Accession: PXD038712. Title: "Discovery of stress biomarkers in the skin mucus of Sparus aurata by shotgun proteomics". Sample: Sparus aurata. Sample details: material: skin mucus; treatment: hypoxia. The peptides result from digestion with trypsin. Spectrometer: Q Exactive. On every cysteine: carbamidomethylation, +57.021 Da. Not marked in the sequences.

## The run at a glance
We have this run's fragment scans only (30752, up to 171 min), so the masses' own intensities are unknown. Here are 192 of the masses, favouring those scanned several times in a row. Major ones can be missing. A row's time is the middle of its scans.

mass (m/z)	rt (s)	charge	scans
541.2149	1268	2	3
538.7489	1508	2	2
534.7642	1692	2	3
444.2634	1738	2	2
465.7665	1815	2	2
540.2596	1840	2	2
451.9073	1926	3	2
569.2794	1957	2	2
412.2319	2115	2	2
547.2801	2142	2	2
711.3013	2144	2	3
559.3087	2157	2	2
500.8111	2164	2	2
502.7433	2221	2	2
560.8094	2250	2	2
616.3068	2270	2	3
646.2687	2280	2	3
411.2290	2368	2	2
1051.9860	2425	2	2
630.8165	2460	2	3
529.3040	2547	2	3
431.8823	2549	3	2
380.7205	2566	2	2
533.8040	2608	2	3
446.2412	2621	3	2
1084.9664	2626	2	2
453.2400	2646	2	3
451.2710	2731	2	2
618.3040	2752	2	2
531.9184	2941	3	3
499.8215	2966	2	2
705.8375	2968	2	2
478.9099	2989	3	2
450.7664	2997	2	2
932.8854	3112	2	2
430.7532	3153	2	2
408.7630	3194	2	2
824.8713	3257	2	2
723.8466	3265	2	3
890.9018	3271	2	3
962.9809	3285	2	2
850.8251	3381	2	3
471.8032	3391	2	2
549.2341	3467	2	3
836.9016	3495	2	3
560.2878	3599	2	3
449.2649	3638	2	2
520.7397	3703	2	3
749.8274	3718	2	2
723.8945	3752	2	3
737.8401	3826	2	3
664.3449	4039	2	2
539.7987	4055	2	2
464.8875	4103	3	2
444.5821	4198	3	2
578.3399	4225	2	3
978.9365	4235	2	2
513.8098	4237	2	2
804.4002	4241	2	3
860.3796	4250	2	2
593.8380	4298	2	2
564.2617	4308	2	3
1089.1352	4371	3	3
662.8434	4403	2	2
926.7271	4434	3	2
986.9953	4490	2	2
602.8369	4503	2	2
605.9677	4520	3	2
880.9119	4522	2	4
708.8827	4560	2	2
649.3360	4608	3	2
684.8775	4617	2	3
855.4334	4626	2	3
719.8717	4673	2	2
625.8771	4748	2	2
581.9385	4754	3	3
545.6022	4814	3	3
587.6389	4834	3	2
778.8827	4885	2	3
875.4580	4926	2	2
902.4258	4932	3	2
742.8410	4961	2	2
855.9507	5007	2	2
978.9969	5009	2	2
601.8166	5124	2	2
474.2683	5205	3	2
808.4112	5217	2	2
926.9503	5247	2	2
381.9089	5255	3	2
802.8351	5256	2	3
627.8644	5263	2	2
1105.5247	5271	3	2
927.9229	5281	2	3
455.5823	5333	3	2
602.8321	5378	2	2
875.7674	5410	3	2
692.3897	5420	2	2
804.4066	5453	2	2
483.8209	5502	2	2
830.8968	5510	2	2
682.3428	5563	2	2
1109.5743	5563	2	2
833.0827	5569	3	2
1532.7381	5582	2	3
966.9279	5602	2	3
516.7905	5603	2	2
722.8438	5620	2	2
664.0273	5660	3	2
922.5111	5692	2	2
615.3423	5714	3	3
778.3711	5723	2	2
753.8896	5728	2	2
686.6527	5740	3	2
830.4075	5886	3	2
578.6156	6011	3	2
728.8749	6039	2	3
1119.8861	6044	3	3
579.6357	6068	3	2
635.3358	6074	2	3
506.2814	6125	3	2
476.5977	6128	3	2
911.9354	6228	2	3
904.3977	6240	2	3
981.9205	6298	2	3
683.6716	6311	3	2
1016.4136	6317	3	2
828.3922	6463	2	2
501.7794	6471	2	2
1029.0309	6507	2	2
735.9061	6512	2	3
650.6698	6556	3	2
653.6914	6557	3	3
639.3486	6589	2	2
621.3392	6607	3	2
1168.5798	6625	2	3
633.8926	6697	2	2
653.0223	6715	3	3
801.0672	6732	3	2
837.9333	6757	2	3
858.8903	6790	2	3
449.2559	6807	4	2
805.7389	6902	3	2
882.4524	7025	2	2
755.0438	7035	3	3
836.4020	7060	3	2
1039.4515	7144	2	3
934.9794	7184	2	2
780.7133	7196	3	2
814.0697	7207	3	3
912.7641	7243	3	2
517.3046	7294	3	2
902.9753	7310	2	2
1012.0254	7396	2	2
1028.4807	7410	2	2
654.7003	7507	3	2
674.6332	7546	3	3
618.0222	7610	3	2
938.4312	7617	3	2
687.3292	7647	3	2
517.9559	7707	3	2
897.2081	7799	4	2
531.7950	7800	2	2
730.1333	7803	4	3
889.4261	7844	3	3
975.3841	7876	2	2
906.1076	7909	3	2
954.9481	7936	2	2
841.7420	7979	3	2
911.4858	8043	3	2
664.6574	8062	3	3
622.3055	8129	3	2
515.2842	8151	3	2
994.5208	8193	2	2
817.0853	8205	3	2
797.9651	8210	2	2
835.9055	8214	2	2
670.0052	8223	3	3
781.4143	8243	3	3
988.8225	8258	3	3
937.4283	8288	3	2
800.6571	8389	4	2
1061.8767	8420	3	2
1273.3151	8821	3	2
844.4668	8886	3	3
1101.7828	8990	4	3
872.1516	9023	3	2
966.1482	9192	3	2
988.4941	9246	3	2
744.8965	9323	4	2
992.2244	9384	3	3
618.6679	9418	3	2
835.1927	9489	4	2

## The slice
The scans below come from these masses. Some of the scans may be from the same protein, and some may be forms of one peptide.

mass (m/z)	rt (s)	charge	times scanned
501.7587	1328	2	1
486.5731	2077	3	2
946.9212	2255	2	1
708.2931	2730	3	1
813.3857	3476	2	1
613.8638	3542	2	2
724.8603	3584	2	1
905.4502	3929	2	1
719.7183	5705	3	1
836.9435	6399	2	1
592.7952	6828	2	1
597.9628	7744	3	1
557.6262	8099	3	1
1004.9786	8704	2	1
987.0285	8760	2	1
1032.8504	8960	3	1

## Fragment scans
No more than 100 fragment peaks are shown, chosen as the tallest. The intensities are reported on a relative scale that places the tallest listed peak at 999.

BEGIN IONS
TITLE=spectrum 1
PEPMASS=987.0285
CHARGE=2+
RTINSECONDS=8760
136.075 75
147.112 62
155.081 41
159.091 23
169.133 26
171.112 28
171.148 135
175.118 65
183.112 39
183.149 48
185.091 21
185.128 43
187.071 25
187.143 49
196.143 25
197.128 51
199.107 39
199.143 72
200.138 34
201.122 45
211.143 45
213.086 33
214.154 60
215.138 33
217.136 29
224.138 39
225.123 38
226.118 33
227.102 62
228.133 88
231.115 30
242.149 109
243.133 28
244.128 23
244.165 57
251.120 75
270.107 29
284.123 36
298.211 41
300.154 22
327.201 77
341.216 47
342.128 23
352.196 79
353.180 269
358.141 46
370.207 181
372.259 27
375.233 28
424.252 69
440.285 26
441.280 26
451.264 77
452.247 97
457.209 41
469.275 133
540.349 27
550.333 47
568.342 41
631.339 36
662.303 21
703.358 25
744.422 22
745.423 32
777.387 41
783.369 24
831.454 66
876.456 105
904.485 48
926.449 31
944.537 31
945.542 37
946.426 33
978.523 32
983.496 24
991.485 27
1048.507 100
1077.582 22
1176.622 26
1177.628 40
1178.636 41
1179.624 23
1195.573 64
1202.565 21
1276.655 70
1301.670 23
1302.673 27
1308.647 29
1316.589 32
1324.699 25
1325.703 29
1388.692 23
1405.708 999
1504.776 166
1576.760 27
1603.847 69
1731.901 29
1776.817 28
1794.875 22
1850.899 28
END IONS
Peaks accounted for: 169.133 is internal-VP-CO; 171.148 is internal-VV-CO; 175.118 is y1; 183.112 is internal-LS-H2O; 183.149 is internal-PL-CO; 197.128 is internal-VP; 199.143 is internal-VV; 200.138 is internal-QV-CO; 201.122 is internal-LS; 211.143 is internal-PL; 214.154 is a2; 215.138 is internal-IE-CO; 224.138 is b2-H2O; 225.123 is b2-NH3; 228.133 is internal-QV; 242.149 is b2; 243.133 is internal-IE; 327.201 is internal-QVV; 341.216 is internal-LQV; 352.196 is b3-H2O; 353.180 is b3-NH3; 370.207 is b3; 375.233 is y3; 424.252 is internal-QVVP; 440.285 is internal-LQVV; 441.280 is a4; 451.264 is b4-H2O; 452.247 is b4-NH3; 469.275 is b4; 540.349 is a5; 550.333 is b5-H2O; 568.342 is b5; 703.358 is y12++; 745.423 is y6; 876.456 is y7; 991.485 is y8; 1048.507 is y9; 1195.573 is y10; 1308.647 is y11; 1388.692 is y12-NH3; 1405.708 is y12; 1504.776 is y13; 1603.847 is y14; 1731.901 is y15
Sequences that fit:
  QLQVVPLFGDMQIELSR: very strong

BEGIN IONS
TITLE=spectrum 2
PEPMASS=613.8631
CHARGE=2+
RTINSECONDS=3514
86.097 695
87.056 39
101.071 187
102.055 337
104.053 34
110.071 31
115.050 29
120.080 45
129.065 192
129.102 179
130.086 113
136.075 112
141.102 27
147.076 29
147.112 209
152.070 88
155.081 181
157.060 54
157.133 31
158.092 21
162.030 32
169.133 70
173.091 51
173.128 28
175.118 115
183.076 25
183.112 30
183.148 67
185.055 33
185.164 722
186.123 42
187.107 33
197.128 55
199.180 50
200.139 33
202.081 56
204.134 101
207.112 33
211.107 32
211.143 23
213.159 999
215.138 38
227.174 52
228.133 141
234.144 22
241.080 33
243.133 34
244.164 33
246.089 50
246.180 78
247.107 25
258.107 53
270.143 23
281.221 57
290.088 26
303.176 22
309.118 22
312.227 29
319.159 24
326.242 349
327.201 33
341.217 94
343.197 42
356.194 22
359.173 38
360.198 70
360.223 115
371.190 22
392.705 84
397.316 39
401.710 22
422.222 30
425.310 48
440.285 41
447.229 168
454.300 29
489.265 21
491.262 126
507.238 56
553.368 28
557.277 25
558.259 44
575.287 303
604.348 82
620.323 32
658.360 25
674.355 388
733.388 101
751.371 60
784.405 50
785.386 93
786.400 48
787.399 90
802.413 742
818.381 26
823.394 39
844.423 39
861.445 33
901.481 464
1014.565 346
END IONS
Peaks accounted for: 86.097 is imm. L/I; 101.071 is imm. Q; 158.092 is y1-NH3; 175.118 is y1; 185.164 is a2; 199.180 is internal-LL-CO; 200.139 is internal-VQ-CO; 213.159 is b2; 227.174 is internal-LL; 228.133 is internal-VQ; 303.176 is y2; 326.242 is b3; 327.201 is internal-VQV; 341.217 is internal-LVQ; 356.194 is internal-QVQ; 360.198 is y3; 392.705 is y7-H2O++; 397.316 is a4; 401.710 is y7++; 425.310 is b4; 440.285 is internal-LVQV; 447.229 is y4; 454.300 is internal-LLVQ; 553.368 is b5; 557.277 is y5-H2O; 558.259 is y5-NH3; 575.287 is y5; 674.355 is y6; 784.405 is y7-H2O; 785.386 is y7-NH3; 802.413 is y7; 901.481 is y8; 1014.565 is y9
Sequences that fit:
  VLLVQVQSGQR: very strong

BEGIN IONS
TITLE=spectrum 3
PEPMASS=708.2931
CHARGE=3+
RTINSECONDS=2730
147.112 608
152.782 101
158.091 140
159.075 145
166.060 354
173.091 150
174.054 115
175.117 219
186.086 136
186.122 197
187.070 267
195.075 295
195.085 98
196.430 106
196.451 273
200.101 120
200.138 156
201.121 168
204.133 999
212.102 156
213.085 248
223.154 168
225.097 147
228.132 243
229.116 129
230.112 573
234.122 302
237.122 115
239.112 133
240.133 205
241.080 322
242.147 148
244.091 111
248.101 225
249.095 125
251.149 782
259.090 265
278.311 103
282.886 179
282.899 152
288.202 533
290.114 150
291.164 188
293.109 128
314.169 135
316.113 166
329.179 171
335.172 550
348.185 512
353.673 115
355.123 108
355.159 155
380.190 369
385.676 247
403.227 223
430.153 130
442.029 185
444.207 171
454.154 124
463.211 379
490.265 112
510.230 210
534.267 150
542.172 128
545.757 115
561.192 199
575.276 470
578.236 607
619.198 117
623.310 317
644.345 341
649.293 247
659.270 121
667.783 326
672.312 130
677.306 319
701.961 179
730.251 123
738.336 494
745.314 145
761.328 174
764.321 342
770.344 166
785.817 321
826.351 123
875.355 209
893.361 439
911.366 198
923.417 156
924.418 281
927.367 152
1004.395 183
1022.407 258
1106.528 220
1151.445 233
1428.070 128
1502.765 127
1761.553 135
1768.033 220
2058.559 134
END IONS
Peaks accounted for: 147.112 is y1; 186.122 is y2-H2O; 204.133 is y2; 212.102 is b2-H2O; 213.085 is b2-NH3; 230.112 is b2; 314.169 is internal-VDV; 316.113 is internal-GEE; 329.179 is b3; 335.172 is y3; 430.153 is internal-ENGE; 444.207 is b4; 534.267 is y5; 649.293 is y6; 672.312 is b6; 764.321 is y7; 826.351 is b8-NH3; 875.355 is y8-H2O; 893.361 is y8; 1004.395 is y9-H2O; 1022.407 is y9; 1151.445 is y10
Sequences that fit:
  TQVDVENGEEEEDDAQMGK: very strong

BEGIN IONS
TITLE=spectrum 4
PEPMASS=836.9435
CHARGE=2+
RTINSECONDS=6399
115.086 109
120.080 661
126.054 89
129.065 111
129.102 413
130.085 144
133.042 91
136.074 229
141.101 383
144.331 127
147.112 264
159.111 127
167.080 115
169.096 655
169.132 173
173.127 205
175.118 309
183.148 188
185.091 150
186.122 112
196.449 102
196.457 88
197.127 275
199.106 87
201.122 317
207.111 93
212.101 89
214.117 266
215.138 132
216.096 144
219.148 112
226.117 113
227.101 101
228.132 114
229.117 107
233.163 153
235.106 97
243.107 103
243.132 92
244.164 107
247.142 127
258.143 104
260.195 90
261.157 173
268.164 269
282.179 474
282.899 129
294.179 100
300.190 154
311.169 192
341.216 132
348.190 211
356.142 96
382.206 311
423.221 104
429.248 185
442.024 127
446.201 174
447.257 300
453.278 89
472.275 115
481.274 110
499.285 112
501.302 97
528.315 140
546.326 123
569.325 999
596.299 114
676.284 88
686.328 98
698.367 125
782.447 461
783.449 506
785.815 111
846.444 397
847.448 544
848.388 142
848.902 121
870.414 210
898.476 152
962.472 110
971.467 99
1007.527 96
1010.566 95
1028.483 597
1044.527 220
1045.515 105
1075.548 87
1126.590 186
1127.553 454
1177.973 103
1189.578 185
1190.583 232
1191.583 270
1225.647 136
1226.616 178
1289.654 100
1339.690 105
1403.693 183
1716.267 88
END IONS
Peaks accounted for: 120.080 is imm. F; 129.102 is y1-H2O; 130.085 is y1-NH3; 147.112 is y1; 159.111 is a2; 169.096 is b2-H2O; 216.096 is internal-GTG; 258.143 is y2-H2O; 282.179 is b3-H2O; 294.179 is internal-PPV; 300.190 is b3; 348.190 is internal-SLF; 423.221 is internal-EPPV; 429.248 is b4-H2O; 447.257 is b4; 472.275 is y4; 528.315 is b5-H2O; 546.326 is b5; 569.325 is y5; 698.367 is y6; 870.414 is y8; 971.467 is y9; 1028.483 is y10; 1127.553 is y11; 1226.616 is y12
Sequences that fit:
  VSLFVVGTGDEPPVEK: very strong

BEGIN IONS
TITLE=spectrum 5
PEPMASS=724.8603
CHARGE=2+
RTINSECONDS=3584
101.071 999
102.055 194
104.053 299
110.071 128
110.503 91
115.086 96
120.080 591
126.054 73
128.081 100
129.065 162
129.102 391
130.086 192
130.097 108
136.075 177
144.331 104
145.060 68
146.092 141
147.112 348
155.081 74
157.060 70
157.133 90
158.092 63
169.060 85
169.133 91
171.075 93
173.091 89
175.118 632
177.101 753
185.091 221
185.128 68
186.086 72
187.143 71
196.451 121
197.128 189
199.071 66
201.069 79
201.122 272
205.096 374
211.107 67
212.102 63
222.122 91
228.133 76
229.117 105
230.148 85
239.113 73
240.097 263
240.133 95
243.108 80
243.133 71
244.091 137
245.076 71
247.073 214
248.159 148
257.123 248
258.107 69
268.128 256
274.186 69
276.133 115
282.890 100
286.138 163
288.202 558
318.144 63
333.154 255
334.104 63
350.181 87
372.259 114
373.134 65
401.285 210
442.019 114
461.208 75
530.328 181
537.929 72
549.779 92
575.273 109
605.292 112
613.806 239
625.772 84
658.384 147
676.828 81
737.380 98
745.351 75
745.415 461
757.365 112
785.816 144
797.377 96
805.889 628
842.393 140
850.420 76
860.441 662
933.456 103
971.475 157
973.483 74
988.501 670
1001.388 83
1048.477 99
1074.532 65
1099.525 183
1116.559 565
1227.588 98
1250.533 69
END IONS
Peaks accounted for: 101.071 is imm. Q; 102.055 is imm. E; 120.080 is imm. F; 158.092 is y1-NH3; 175.118 is y1; 177.101 is a2; 205.096 is b2; 288.202 is y2; 333.154 is b3; 401.285 is y3; 461.208 is b4; 530.328 is y4; 549.779 is y9-H2O++; 613.806 is y10-H2O++; 658.384 is y5; 745.415 is y6; 860.441 is y7; 971.475 is y8-NH3; 988.501 is y8; 1099.525 is y9-NH3; 1116.559 is y9; 1227.588 is y10-NH3
Sequences that fit:
  GFQQQDSQELLR: very strong

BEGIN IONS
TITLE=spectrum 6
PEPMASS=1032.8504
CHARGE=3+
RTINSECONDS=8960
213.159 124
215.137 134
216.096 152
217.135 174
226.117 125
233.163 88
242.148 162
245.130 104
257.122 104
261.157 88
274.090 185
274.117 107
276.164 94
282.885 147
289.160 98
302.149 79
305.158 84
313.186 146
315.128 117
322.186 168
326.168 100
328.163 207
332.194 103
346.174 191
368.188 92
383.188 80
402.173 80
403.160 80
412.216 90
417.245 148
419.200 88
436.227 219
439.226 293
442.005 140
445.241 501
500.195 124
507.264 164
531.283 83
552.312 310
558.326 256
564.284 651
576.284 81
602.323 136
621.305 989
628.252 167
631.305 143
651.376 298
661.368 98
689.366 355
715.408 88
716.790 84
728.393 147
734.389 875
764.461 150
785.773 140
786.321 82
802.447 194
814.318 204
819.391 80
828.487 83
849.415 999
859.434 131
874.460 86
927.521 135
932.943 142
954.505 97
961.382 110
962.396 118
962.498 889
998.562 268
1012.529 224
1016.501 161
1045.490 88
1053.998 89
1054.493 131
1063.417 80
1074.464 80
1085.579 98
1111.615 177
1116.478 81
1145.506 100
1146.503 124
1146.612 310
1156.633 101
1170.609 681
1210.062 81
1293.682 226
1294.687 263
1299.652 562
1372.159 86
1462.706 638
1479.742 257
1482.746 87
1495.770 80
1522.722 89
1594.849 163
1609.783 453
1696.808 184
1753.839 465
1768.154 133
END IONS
Peaks accounted for: 217.135 is a2; 245.130 is b2; 305.158 is y2-NH3; 315.128 is internal-EQG; 322.186 is y2; 328.163 is internal-PTF-H2O; 332.194 is internal-FLA; 346.174 is internal-PTF; 419.200 is y3-NH3; 436.227 is y3; 445.241 is internal-PTFV; 500.195 is internal-PDGTE; 507.264 is y4; 558.326 is internal-PTFVL; 564.284 is y5; 621.305 is y6; 628.252 is internal-PDGTEQ; 661.368 is a6; 689.366 is b6; 734.389 is y7; 802.447 is b7; 849.415 is y8; 962.498 is y9; 1016.501 is y10-NH3; 1045.490 is y20-NH3++; 1053.998 is y20++; 1054.493 is y20++ iso1; 1146.612 is y11; 1293.682 is y12; 1294.687 is y12 iso1; 1479.742 is y14
Sequences that fit:
  MLPTFVLSTPDGTEQGEFLALDLGGANFR: strong

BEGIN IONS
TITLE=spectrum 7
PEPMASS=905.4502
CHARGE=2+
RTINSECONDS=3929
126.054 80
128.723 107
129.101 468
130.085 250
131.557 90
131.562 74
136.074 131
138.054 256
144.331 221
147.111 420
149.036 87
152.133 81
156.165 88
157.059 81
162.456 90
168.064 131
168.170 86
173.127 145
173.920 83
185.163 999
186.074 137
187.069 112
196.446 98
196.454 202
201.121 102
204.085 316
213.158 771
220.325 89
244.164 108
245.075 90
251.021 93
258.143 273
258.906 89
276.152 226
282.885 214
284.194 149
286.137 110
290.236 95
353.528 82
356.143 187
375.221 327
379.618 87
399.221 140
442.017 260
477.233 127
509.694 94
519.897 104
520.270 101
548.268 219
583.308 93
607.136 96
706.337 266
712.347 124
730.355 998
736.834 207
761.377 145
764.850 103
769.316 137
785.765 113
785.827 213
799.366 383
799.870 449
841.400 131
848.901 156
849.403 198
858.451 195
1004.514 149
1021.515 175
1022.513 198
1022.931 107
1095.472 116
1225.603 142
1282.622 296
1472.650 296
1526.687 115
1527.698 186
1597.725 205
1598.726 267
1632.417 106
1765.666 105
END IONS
Peaks accounted for: 129.101 is y1-H2O; 130.085 is y1-NH3; 136.074 is imm. Y; 147.111 is y1; 185.163 is a2; 187.069 is internal-AD; 213.158 is b2; 245.075 is internal-DE; 258.143 is y2-H2O; 276.152 is y2; 284.194 is b3; 286.137 is internal-VAD; 356.143 is internal-PEE; 375.221 is y3; 399.221 is b4; 706.337 is y12++; 712.347 is y6-H2O; 730.355 is y6; 799.366 is y14++; 799.870 is y14++ iso1; 848.901 is y15++; 849.403 is y15++ iso1; 858.451 is y7; 1021.515 is y8; 1022.513 is y8 iso1; 1225.603 is y10; 1282.622 is y11; 1526.687 is y13; 1527.698 is y13 iso1; 1597.725 is y14; 1598.726 is y14 iso1
Sequences that fit:
  LVADEGGFYKPEEVEK: very strong

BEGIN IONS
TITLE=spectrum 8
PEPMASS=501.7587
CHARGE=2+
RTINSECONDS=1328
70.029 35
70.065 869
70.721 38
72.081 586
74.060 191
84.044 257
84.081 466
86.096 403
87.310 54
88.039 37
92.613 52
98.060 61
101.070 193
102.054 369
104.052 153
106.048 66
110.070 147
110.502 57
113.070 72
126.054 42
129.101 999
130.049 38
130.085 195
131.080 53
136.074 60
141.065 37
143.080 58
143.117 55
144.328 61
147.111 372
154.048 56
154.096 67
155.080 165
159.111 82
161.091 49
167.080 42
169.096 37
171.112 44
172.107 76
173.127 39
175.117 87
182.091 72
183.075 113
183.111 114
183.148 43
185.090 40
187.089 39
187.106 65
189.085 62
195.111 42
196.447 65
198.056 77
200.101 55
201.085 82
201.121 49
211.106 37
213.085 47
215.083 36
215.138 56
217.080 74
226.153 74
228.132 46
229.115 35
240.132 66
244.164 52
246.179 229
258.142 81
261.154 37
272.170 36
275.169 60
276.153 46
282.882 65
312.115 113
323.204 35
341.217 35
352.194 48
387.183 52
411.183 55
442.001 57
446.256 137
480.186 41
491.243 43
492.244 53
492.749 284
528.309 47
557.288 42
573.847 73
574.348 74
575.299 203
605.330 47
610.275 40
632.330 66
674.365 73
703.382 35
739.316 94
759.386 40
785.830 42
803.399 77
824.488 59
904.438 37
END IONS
Peaks accounted for: 72.081 is imm. V; 84.044 is imm. E-H2O; 84.081 is imm. K-NH3; 101.070 is a1; 102.054 is imm. E; 129.101 is y1-H2O; 130.085 is y1-NH3; 147.111 is y1; 172.107 is a2; 182.091 is b2-H2O; 183.075 is b2-NH3; 200.101 is b2; 246.179 is y2; 312.115 is b3-NH3; 411.183 is b4-NH3; 446.256 is y4; 492.749 is prec-H2O++; 557.288 is y5-H2O; 575.299 is y5; 610.275 is b6-H2O; 674.365 is y6; 739.316 is b7-H2O; 803.399 is y7
Sequences that fit:
  QAEVEAEVK: very strong

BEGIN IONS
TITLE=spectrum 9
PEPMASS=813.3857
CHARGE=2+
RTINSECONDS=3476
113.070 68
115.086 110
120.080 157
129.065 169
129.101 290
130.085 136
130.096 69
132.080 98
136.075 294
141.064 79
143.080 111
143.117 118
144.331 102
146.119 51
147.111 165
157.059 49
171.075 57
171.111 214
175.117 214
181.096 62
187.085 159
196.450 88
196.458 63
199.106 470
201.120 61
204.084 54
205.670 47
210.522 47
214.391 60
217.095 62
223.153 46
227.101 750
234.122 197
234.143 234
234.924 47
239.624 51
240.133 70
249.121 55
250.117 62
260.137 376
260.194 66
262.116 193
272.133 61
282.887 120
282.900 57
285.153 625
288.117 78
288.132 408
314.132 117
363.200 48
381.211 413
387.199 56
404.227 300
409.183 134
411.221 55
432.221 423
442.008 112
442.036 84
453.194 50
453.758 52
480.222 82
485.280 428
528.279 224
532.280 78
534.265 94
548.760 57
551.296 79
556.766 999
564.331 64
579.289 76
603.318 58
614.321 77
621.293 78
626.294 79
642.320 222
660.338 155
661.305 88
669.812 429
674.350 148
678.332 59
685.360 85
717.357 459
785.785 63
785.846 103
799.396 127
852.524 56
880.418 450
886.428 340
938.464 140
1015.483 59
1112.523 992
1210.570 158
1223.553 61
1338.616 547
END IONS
Peaks accounted for: 175.117 is y1; 260.137 is a2; 272.133 is y2-NH3; 288.132 is b2; 314.132 is internal-PES; 453.194 is internal-PEPE; 485.280 is y4; 556.766 is y10++; 614.321 is y5; 661.305 is y12-NH3++; 669.812 is y12++; 685.360 is y6; 799.396 is y7; 886.428 is y8; 1112.523 is y10; 1223.553 is y11-H2O; 1338.616 is y12
Sequences that fit:
  TWPEPESNAEPVNR: strong

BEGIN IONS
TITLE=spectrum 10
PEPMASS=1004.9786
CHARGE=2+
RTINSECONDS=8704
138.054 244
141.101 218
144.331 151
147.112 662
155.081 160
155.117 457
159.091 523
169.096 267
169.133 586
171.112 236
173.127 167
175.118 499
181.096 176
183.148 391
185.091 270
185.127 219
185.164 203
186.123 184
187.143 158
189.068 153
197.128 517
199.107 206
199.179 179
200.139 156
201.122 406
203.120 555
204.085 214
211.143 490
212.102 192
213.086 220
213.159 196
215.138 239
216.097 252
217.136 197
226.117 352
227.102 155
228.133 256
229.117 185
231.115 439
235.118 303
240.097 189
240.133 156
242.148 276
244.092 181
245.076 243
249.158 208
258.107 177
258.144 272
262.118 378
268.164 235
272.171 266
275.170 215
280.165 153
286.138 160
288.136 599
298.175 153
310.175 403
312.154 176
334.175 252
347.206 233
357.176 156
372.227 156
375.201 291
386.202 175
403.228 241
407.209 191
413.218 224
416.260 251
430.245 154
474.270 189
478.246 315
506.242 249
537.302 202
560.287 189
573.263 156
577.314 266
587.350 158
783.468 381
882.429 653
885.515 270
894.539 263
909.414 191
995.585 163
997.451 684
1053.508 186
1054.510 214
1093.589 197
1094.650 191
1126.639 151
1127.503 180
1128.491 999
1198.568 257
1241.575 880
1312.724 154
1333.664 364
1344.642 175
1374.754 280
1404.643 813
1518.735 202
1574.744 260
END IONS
Peaks accounted for: 147.112 is y1; 203.120 is a2; 231.115 is b2; 262.118 is internal-GFG; 288.136 is b3; 310.175 is y2; 334.175 is internal-GLY; 375.201 is internal-GFGL; 537.302 is y4; 882.429 is y8; 997.451 is y9; 1128.491 is y10; 1241.575 is y11; 1404.643 is y12; 1574.744 is y14
Sequences that fit:
  VMGFGLYLMDGNSSNIYK: very strong

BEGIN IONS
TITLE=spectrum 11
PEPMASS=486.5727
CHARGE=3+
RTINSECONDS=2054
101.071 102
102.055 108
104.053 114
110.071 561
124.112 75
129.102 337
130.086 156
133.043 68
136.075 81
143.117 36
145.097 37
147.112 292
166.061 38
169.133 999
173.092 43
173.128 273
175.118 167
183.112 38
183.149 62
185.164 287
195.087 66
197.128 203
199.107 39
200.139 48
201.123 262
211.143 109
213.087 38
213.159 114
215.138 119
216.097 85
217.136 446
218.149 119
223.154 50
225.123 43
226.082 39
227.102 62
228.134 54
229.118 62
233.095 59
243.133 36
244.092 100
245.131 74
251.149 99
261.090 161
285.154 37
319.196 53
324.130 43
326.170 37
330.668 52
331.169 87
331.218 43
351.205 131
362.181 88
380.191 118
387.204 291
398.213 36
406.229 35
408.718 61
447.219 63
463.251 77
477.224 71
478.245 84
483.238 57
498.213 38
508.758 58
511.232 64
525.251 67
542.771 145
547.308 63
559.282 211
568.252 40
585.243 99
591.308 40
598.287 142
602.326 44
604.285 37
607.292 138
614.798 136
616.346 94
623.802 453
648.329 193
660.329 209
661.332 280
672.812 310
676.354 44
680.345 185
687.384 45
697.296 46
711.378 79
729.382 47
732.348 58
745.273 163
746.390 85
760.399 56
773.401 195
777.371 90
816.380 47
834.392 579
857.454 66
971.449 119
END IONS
Peaks accounted for: 102.055 is imm. E; 104.053 is imm. M; 110.071 is imm. H; 129.102 is y1-H2O; 130.086 is y1-NH3; 147.112 is y1; 200.139 is y2-H2O; 201.123 is y2-NH3; 216.097 is internal-AGS; 217.136 is a2; 218.149 is y2; 226.082 is internal-GEG-H2O; 244.092 is internal-GEG; 245.131 is b2; 319.196 is y3; 324.130 is internal-HGE; 362.181 is y12+++; 380.191 is internal-ELH; 406.229 is y4; 463.251 is y5; 477.224 is y11-H2O++; 511.232 is internal-MELH; 542.771 is y12++; 591.308 is y7; 598.287 is y13-H2O++; 607.292 is y13++; 648.329 is y8; 672.812 is y14++; 777.371 is y9; 816.380 is y10-H2O; 834.392 is y10; 971.449 is y11
Sequences that fit:
  LMELHGEGGAGSTAK: very strong

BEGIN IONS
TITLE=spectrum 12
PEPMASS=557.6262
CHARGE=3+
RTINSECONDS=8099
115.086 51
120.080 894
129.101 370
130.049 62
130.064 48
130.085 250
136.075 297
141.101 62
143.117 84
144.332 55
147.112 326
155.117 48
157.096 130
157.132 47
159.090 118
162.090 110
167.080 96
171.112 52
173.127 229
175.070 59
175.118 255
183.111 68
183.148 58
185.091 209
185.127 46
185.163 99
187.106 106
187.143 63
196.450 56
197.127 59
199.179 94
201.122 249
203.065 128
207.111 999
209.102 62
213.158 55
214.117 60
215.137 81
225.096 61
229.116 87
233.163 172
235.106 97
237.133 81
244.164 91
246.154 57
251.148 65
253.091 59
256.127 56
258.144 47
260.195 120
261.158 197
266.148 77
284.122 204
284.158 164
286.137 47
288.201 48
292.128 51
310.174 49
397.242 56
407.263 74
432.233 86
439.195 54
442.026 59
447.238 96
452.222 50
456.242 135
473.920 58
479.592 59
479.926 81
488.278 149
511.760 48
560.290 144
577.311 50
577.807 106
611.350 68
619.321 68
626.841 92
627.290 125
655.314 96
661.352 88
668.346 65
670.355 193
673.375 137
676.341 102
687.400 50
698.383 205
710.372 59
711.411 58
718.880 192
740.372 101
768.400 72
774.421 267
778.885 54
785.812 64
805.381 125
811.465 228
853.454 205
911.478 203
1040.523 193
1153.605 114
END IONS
Peaks accounted for: 120.080 is imm. F; 159.090 is imm. W; 175.118 is y1; 207.111 is a2; 235.106 is b2; 246.154 is y2; 266.148 is internal-PSV-H2O; 284.158 is internal-PSV; 397.242 is internal-PSVI; 432.233 is y3; 447.238 is y7-H2O++; 456.242 is y7++; 479.592 is y12+++; 479.926 is y12+++ iso1; 511.760 is y8-H2O++; 560.290 is y4; 577.311 is y9++; 626.841 is y10++; 661.352 is y11-H2O++; 670.355 is y11++; 673.375 is y5; 710.372 is y12-NH3++; 718.880 is y12++; 774.421 is y6; 911.478 is y7; 1040.523 is y8; 1153.605 is y9
Sequences that fit:
  SFPSVIEHTIQWAR: very strong

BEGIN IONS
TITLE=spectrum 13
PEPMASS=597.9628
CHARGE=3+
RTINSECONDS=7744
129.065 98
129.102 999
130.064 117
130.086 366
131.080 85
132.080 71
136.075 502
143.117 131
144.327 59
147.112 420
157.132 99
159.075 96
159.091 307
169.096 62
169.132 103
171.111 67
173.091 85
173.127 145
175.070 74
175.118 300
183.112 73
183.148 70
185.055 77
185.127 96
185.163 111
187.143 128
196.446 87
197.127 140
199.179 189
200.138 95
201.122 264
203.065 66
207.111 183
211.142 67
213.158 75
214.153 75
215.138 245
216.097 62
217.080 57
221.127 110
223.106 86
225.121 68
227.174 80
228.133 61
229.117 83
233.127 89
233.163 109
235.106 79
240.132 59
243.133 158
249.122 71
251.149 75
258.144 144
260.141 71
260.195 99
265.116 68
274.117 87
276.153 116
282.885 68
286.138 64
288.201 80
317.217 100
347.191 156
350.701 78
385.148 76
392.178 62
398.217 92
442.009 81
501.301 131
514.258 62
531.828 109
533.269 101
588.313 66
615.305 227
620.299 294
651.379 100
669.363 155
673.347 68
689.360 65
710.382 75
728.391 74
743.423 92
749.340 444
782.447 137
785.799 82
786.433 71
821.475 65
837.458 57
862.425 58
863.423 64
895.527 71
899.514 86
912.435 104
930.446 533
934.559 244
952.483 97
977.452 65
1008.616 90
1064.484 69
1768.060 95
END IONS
Peaks accounted for: 129.102 is y1-H2O; 130.086 is y1-NH3; 147.112 is y1; 159.091 is imm. W; 215.138 is a2; 225.121 is b2-H2O; 243.133 is b2; 249.122 is b4-NH3++; 258.144 is y2-H2O; 276.153 is y2; 347.191 is y3; 514.258 is b4; 533.269 is y4; 615.305 is b5; 620.299 is y5; 710.382 is b6-H2O; 728.391 is b6; 749.340 is y6; 862.425 is y7; 863.423 is y7 iso1; 912.435 is b8-H2O; 930.446 is b8; 977.452 is y8; 1064.484 is y9
Sequences that fit:
  EIRDTLSDIESWAEK: very strong

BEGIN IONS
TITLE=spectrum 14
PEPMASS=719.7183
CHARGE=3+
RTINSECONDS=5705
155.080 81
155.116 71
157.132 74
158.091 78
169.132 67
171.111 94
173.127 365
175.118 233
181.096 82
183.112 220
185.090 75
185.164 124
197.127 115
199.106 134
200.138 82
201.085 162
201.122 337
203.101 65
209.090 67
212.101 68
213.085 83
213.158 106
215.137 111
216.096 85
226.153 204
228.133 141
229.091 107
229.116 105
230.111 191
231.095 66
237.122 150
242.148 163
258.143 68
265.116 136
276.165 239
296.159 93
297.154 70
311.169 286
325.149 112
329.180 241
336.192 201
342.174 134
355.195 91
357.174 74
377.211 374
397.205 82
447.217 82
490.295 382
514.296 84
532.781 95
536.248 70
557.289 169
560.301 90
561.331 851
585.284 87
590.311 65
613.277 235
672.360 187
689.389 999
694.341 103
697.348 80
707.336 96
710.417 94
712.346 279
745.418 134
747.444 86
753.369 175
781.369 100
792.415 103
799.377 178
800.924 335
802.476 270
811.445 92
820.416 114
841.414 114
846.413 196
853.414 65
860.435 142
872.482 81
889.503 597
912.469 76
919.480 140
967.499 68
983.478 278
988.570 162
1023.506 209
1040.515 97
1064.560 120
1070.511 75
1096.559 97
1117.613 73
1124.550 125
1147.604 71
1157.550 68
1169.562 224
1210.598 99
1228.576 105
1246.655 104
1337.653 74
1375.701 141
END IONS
Peaks accounted for: 158.091 is y1-NH3; 173.127 is a2; 175.118 is y1; 183.112 is b2-H2O; 185.090 is internal-DP-CO; 197.127 is internal-IT-H2O; 201.122 is b2; 203.101 is internal-TT; 212.101 is internal-TQ-H2O; 213.085 is internal-DP; 215.137 is internal-IT; 226.153 is internal-PK; 229.116 is internal-LD; 230.111 is internal-TQ; 242.148 is internal-QL; 258.143 is internal-KE; 276.165 is y2; 311.169 is b3-H2O; 329.180 is b3; 336.192 is y6-H2O++; 355.195 is internal-PKE; 357.174 is internal-QLD; 377.211 is y3; 490.295 is y4; 557.289 is b5; 561.331 is y5; 585.284 is b10++; 613.277 is internal-PKEEE; 672.360 is y6-NH3; 689.389 is y6; 712.346 is internal-PKEEEV; 792.415 is y14-NH3++; 800.924 is y14++; 802.476 is y7; 872.482 is y8-NH3; 889.503 is y8; 988.570 is y9; 1040.515 is b9; 1117.613 is y10; 1169.562 is b10; 1246.655 is y11; 1337.653 is b12-H2O; 1375.701 is y12
Sequences that fit:
  VTQLDPKEEEVSLQAITTR: very strong

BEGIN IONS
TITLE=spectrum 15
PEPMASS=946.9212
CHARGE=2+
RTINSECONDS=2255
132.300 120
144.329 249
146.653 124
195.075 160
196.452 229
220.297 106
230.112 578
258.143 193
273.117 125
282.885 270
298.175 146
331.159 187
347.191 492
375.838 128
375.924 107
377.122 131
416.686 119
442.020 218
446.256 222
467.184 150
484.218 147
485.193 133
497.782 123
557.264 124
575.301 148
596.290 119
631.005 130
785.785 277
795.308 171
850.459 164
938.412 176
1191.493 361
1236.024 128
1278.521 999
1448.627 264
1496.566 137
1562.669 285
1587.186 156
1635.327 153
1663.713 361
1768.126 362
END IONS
Peaks accounted for: 230.112 is b2; 258.143 is y2-H2O; 273.117 is internal-TNG; 331.159 is b3; 347.191 is y3; 446.256 is y4; 485.193 is b5-NH3; 575.301 is y5; 1191.493 is y10; 1278.521 is y11; 1448.627 is y13; 1562.669 is y14; 1663.713 is y15
Sequences that fit:
  TQTNGISDDEEQEVAEK: very strong

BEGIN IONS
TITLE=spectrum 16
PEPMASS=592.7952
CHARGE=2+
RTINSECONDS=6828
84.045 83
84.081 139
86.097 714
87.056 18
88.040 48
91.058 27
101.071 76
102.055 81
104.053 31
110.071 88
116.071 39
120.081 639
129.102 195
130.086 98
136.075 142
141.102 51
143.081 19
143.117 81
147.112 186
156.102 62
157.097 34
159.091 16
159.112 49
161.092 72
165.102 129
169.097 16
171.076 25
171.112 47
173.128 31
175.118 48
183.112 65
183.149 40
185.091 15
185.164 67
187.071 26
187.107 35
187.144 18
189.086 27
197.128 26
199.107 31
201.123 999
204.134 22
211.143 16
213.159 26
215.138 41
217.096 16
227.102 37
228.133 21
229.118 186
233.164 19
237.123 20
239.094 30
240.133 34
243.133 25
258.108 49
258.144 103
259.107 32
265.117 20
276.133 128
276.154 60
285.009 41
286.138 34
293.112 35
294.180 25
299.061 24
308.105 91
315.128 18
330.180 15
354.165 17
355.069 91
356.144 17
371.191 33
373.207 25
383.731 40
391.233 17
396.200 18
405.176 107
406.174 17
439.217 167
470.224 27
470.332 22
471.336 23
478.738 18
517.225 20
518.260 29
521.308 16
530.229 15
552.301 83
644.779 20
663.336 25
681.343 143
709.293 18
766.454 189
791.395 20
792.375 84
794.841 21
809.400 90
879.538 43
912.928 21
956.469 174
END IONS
Peaks accounted for: 84.045 is imm. E-H2O; 84.081 is imm. K-NH3; 86.097 is imm. L/I; 88.040 is a1; 101.071 is imm. Q; 102.055 is imm. E; 120.081 is imm. F; 129.102 is y1-H2O; 130.086 is y1-NH3; 136.075 is imm. Y; 147.112 is y1; 201.123 is a2; 215.138 is internal-EI-CO; 229.118 is b2; 243.133 is internal-EI; 258.108 is internal-QE; 258.144 is y2-H2O; 265.117 is internal-YE-CO; 276.133 is internal-FQ; 276.154 is y2; 293.112 is internal-YE; 371.191 is internal-QEI; 396.200 is y6-H2O++; 405.176 is internal-FQE; 439.217 is y3; 470.224 is y7-NH3++; 478.738 is y7++; 518.260 is internal-IFQE; 552.301 is y4; 663.336 is y5-H2O; 681.343 is y5; 791.395 is y6-H2O; 792.375 is y6-NH3; 809.400 is y6; 956.469 is y7
Sequences that fit:
  DIFQEIYEK: very strong

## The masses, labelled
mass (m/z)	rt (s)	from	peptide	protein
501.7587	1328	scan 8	QAEVEAEVK	LMO7
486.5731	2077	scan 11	LMELHGEGGAGSTAK	RPS3A
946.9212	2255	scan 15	TQTNGISDDEEQEVAEK	USP11
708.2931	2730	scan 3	TQVDVENGEEEEDDAQMGK	LMNB2
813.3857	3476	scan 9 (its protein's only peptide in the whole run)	TWPEPESNAEPVNR	UBL7 (rests on one peptide)
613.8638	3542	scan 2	VLLVQVQSGQR	hk2
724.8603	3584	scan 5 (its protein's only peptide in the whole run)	GFQQQDSQELLR	USP16 (rests on one peptide)
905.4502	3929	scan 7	LVADEGGFYKPEEVEK	gimap4
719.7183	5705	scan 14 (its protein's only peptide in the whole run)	VTQLDPKEEEVSLQAITTR	WASF2 (rests on one peptide)
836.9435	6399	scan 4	VSLFVVGTGDEPPVEK	MYOF
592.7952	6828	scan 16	DIFQEIYEK	IDH1
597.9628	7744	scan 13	EIRDTLSDIESWAEK	MYOF
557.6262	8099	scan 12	SFPSVIEHTIQWAR	UBA6
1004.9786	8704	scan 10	VMGFGLYLMDGNSSNIYK	CYFIP1
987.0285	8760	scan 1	QLQVVPLFGDMQIELSR	CYFIP1
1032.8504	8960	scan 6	MLPTFVLSTPDGTEQGEFLALDLGGANFR	hk2

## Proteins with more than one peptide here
- Scans 1 and 10: 2 peptides of Cytoplasmic FMR1-interacting protein (CYFIP1, A0A671VVB8). These scans cover residues 266-283 and 301-317 of its 1253 residues.
- Scans 2 and 6: 2 peptides of Hexokinase-2 (hk2, A0A671Y8X4). These scans cover residues 63-91 and 542-552 of its 920 residues.
- Scans 4 and 13: 2 peptides of Myoferlin (MYOF, A0A671TXH1). These scans cover residues 319-334 and 741-755 of its 2050 residues.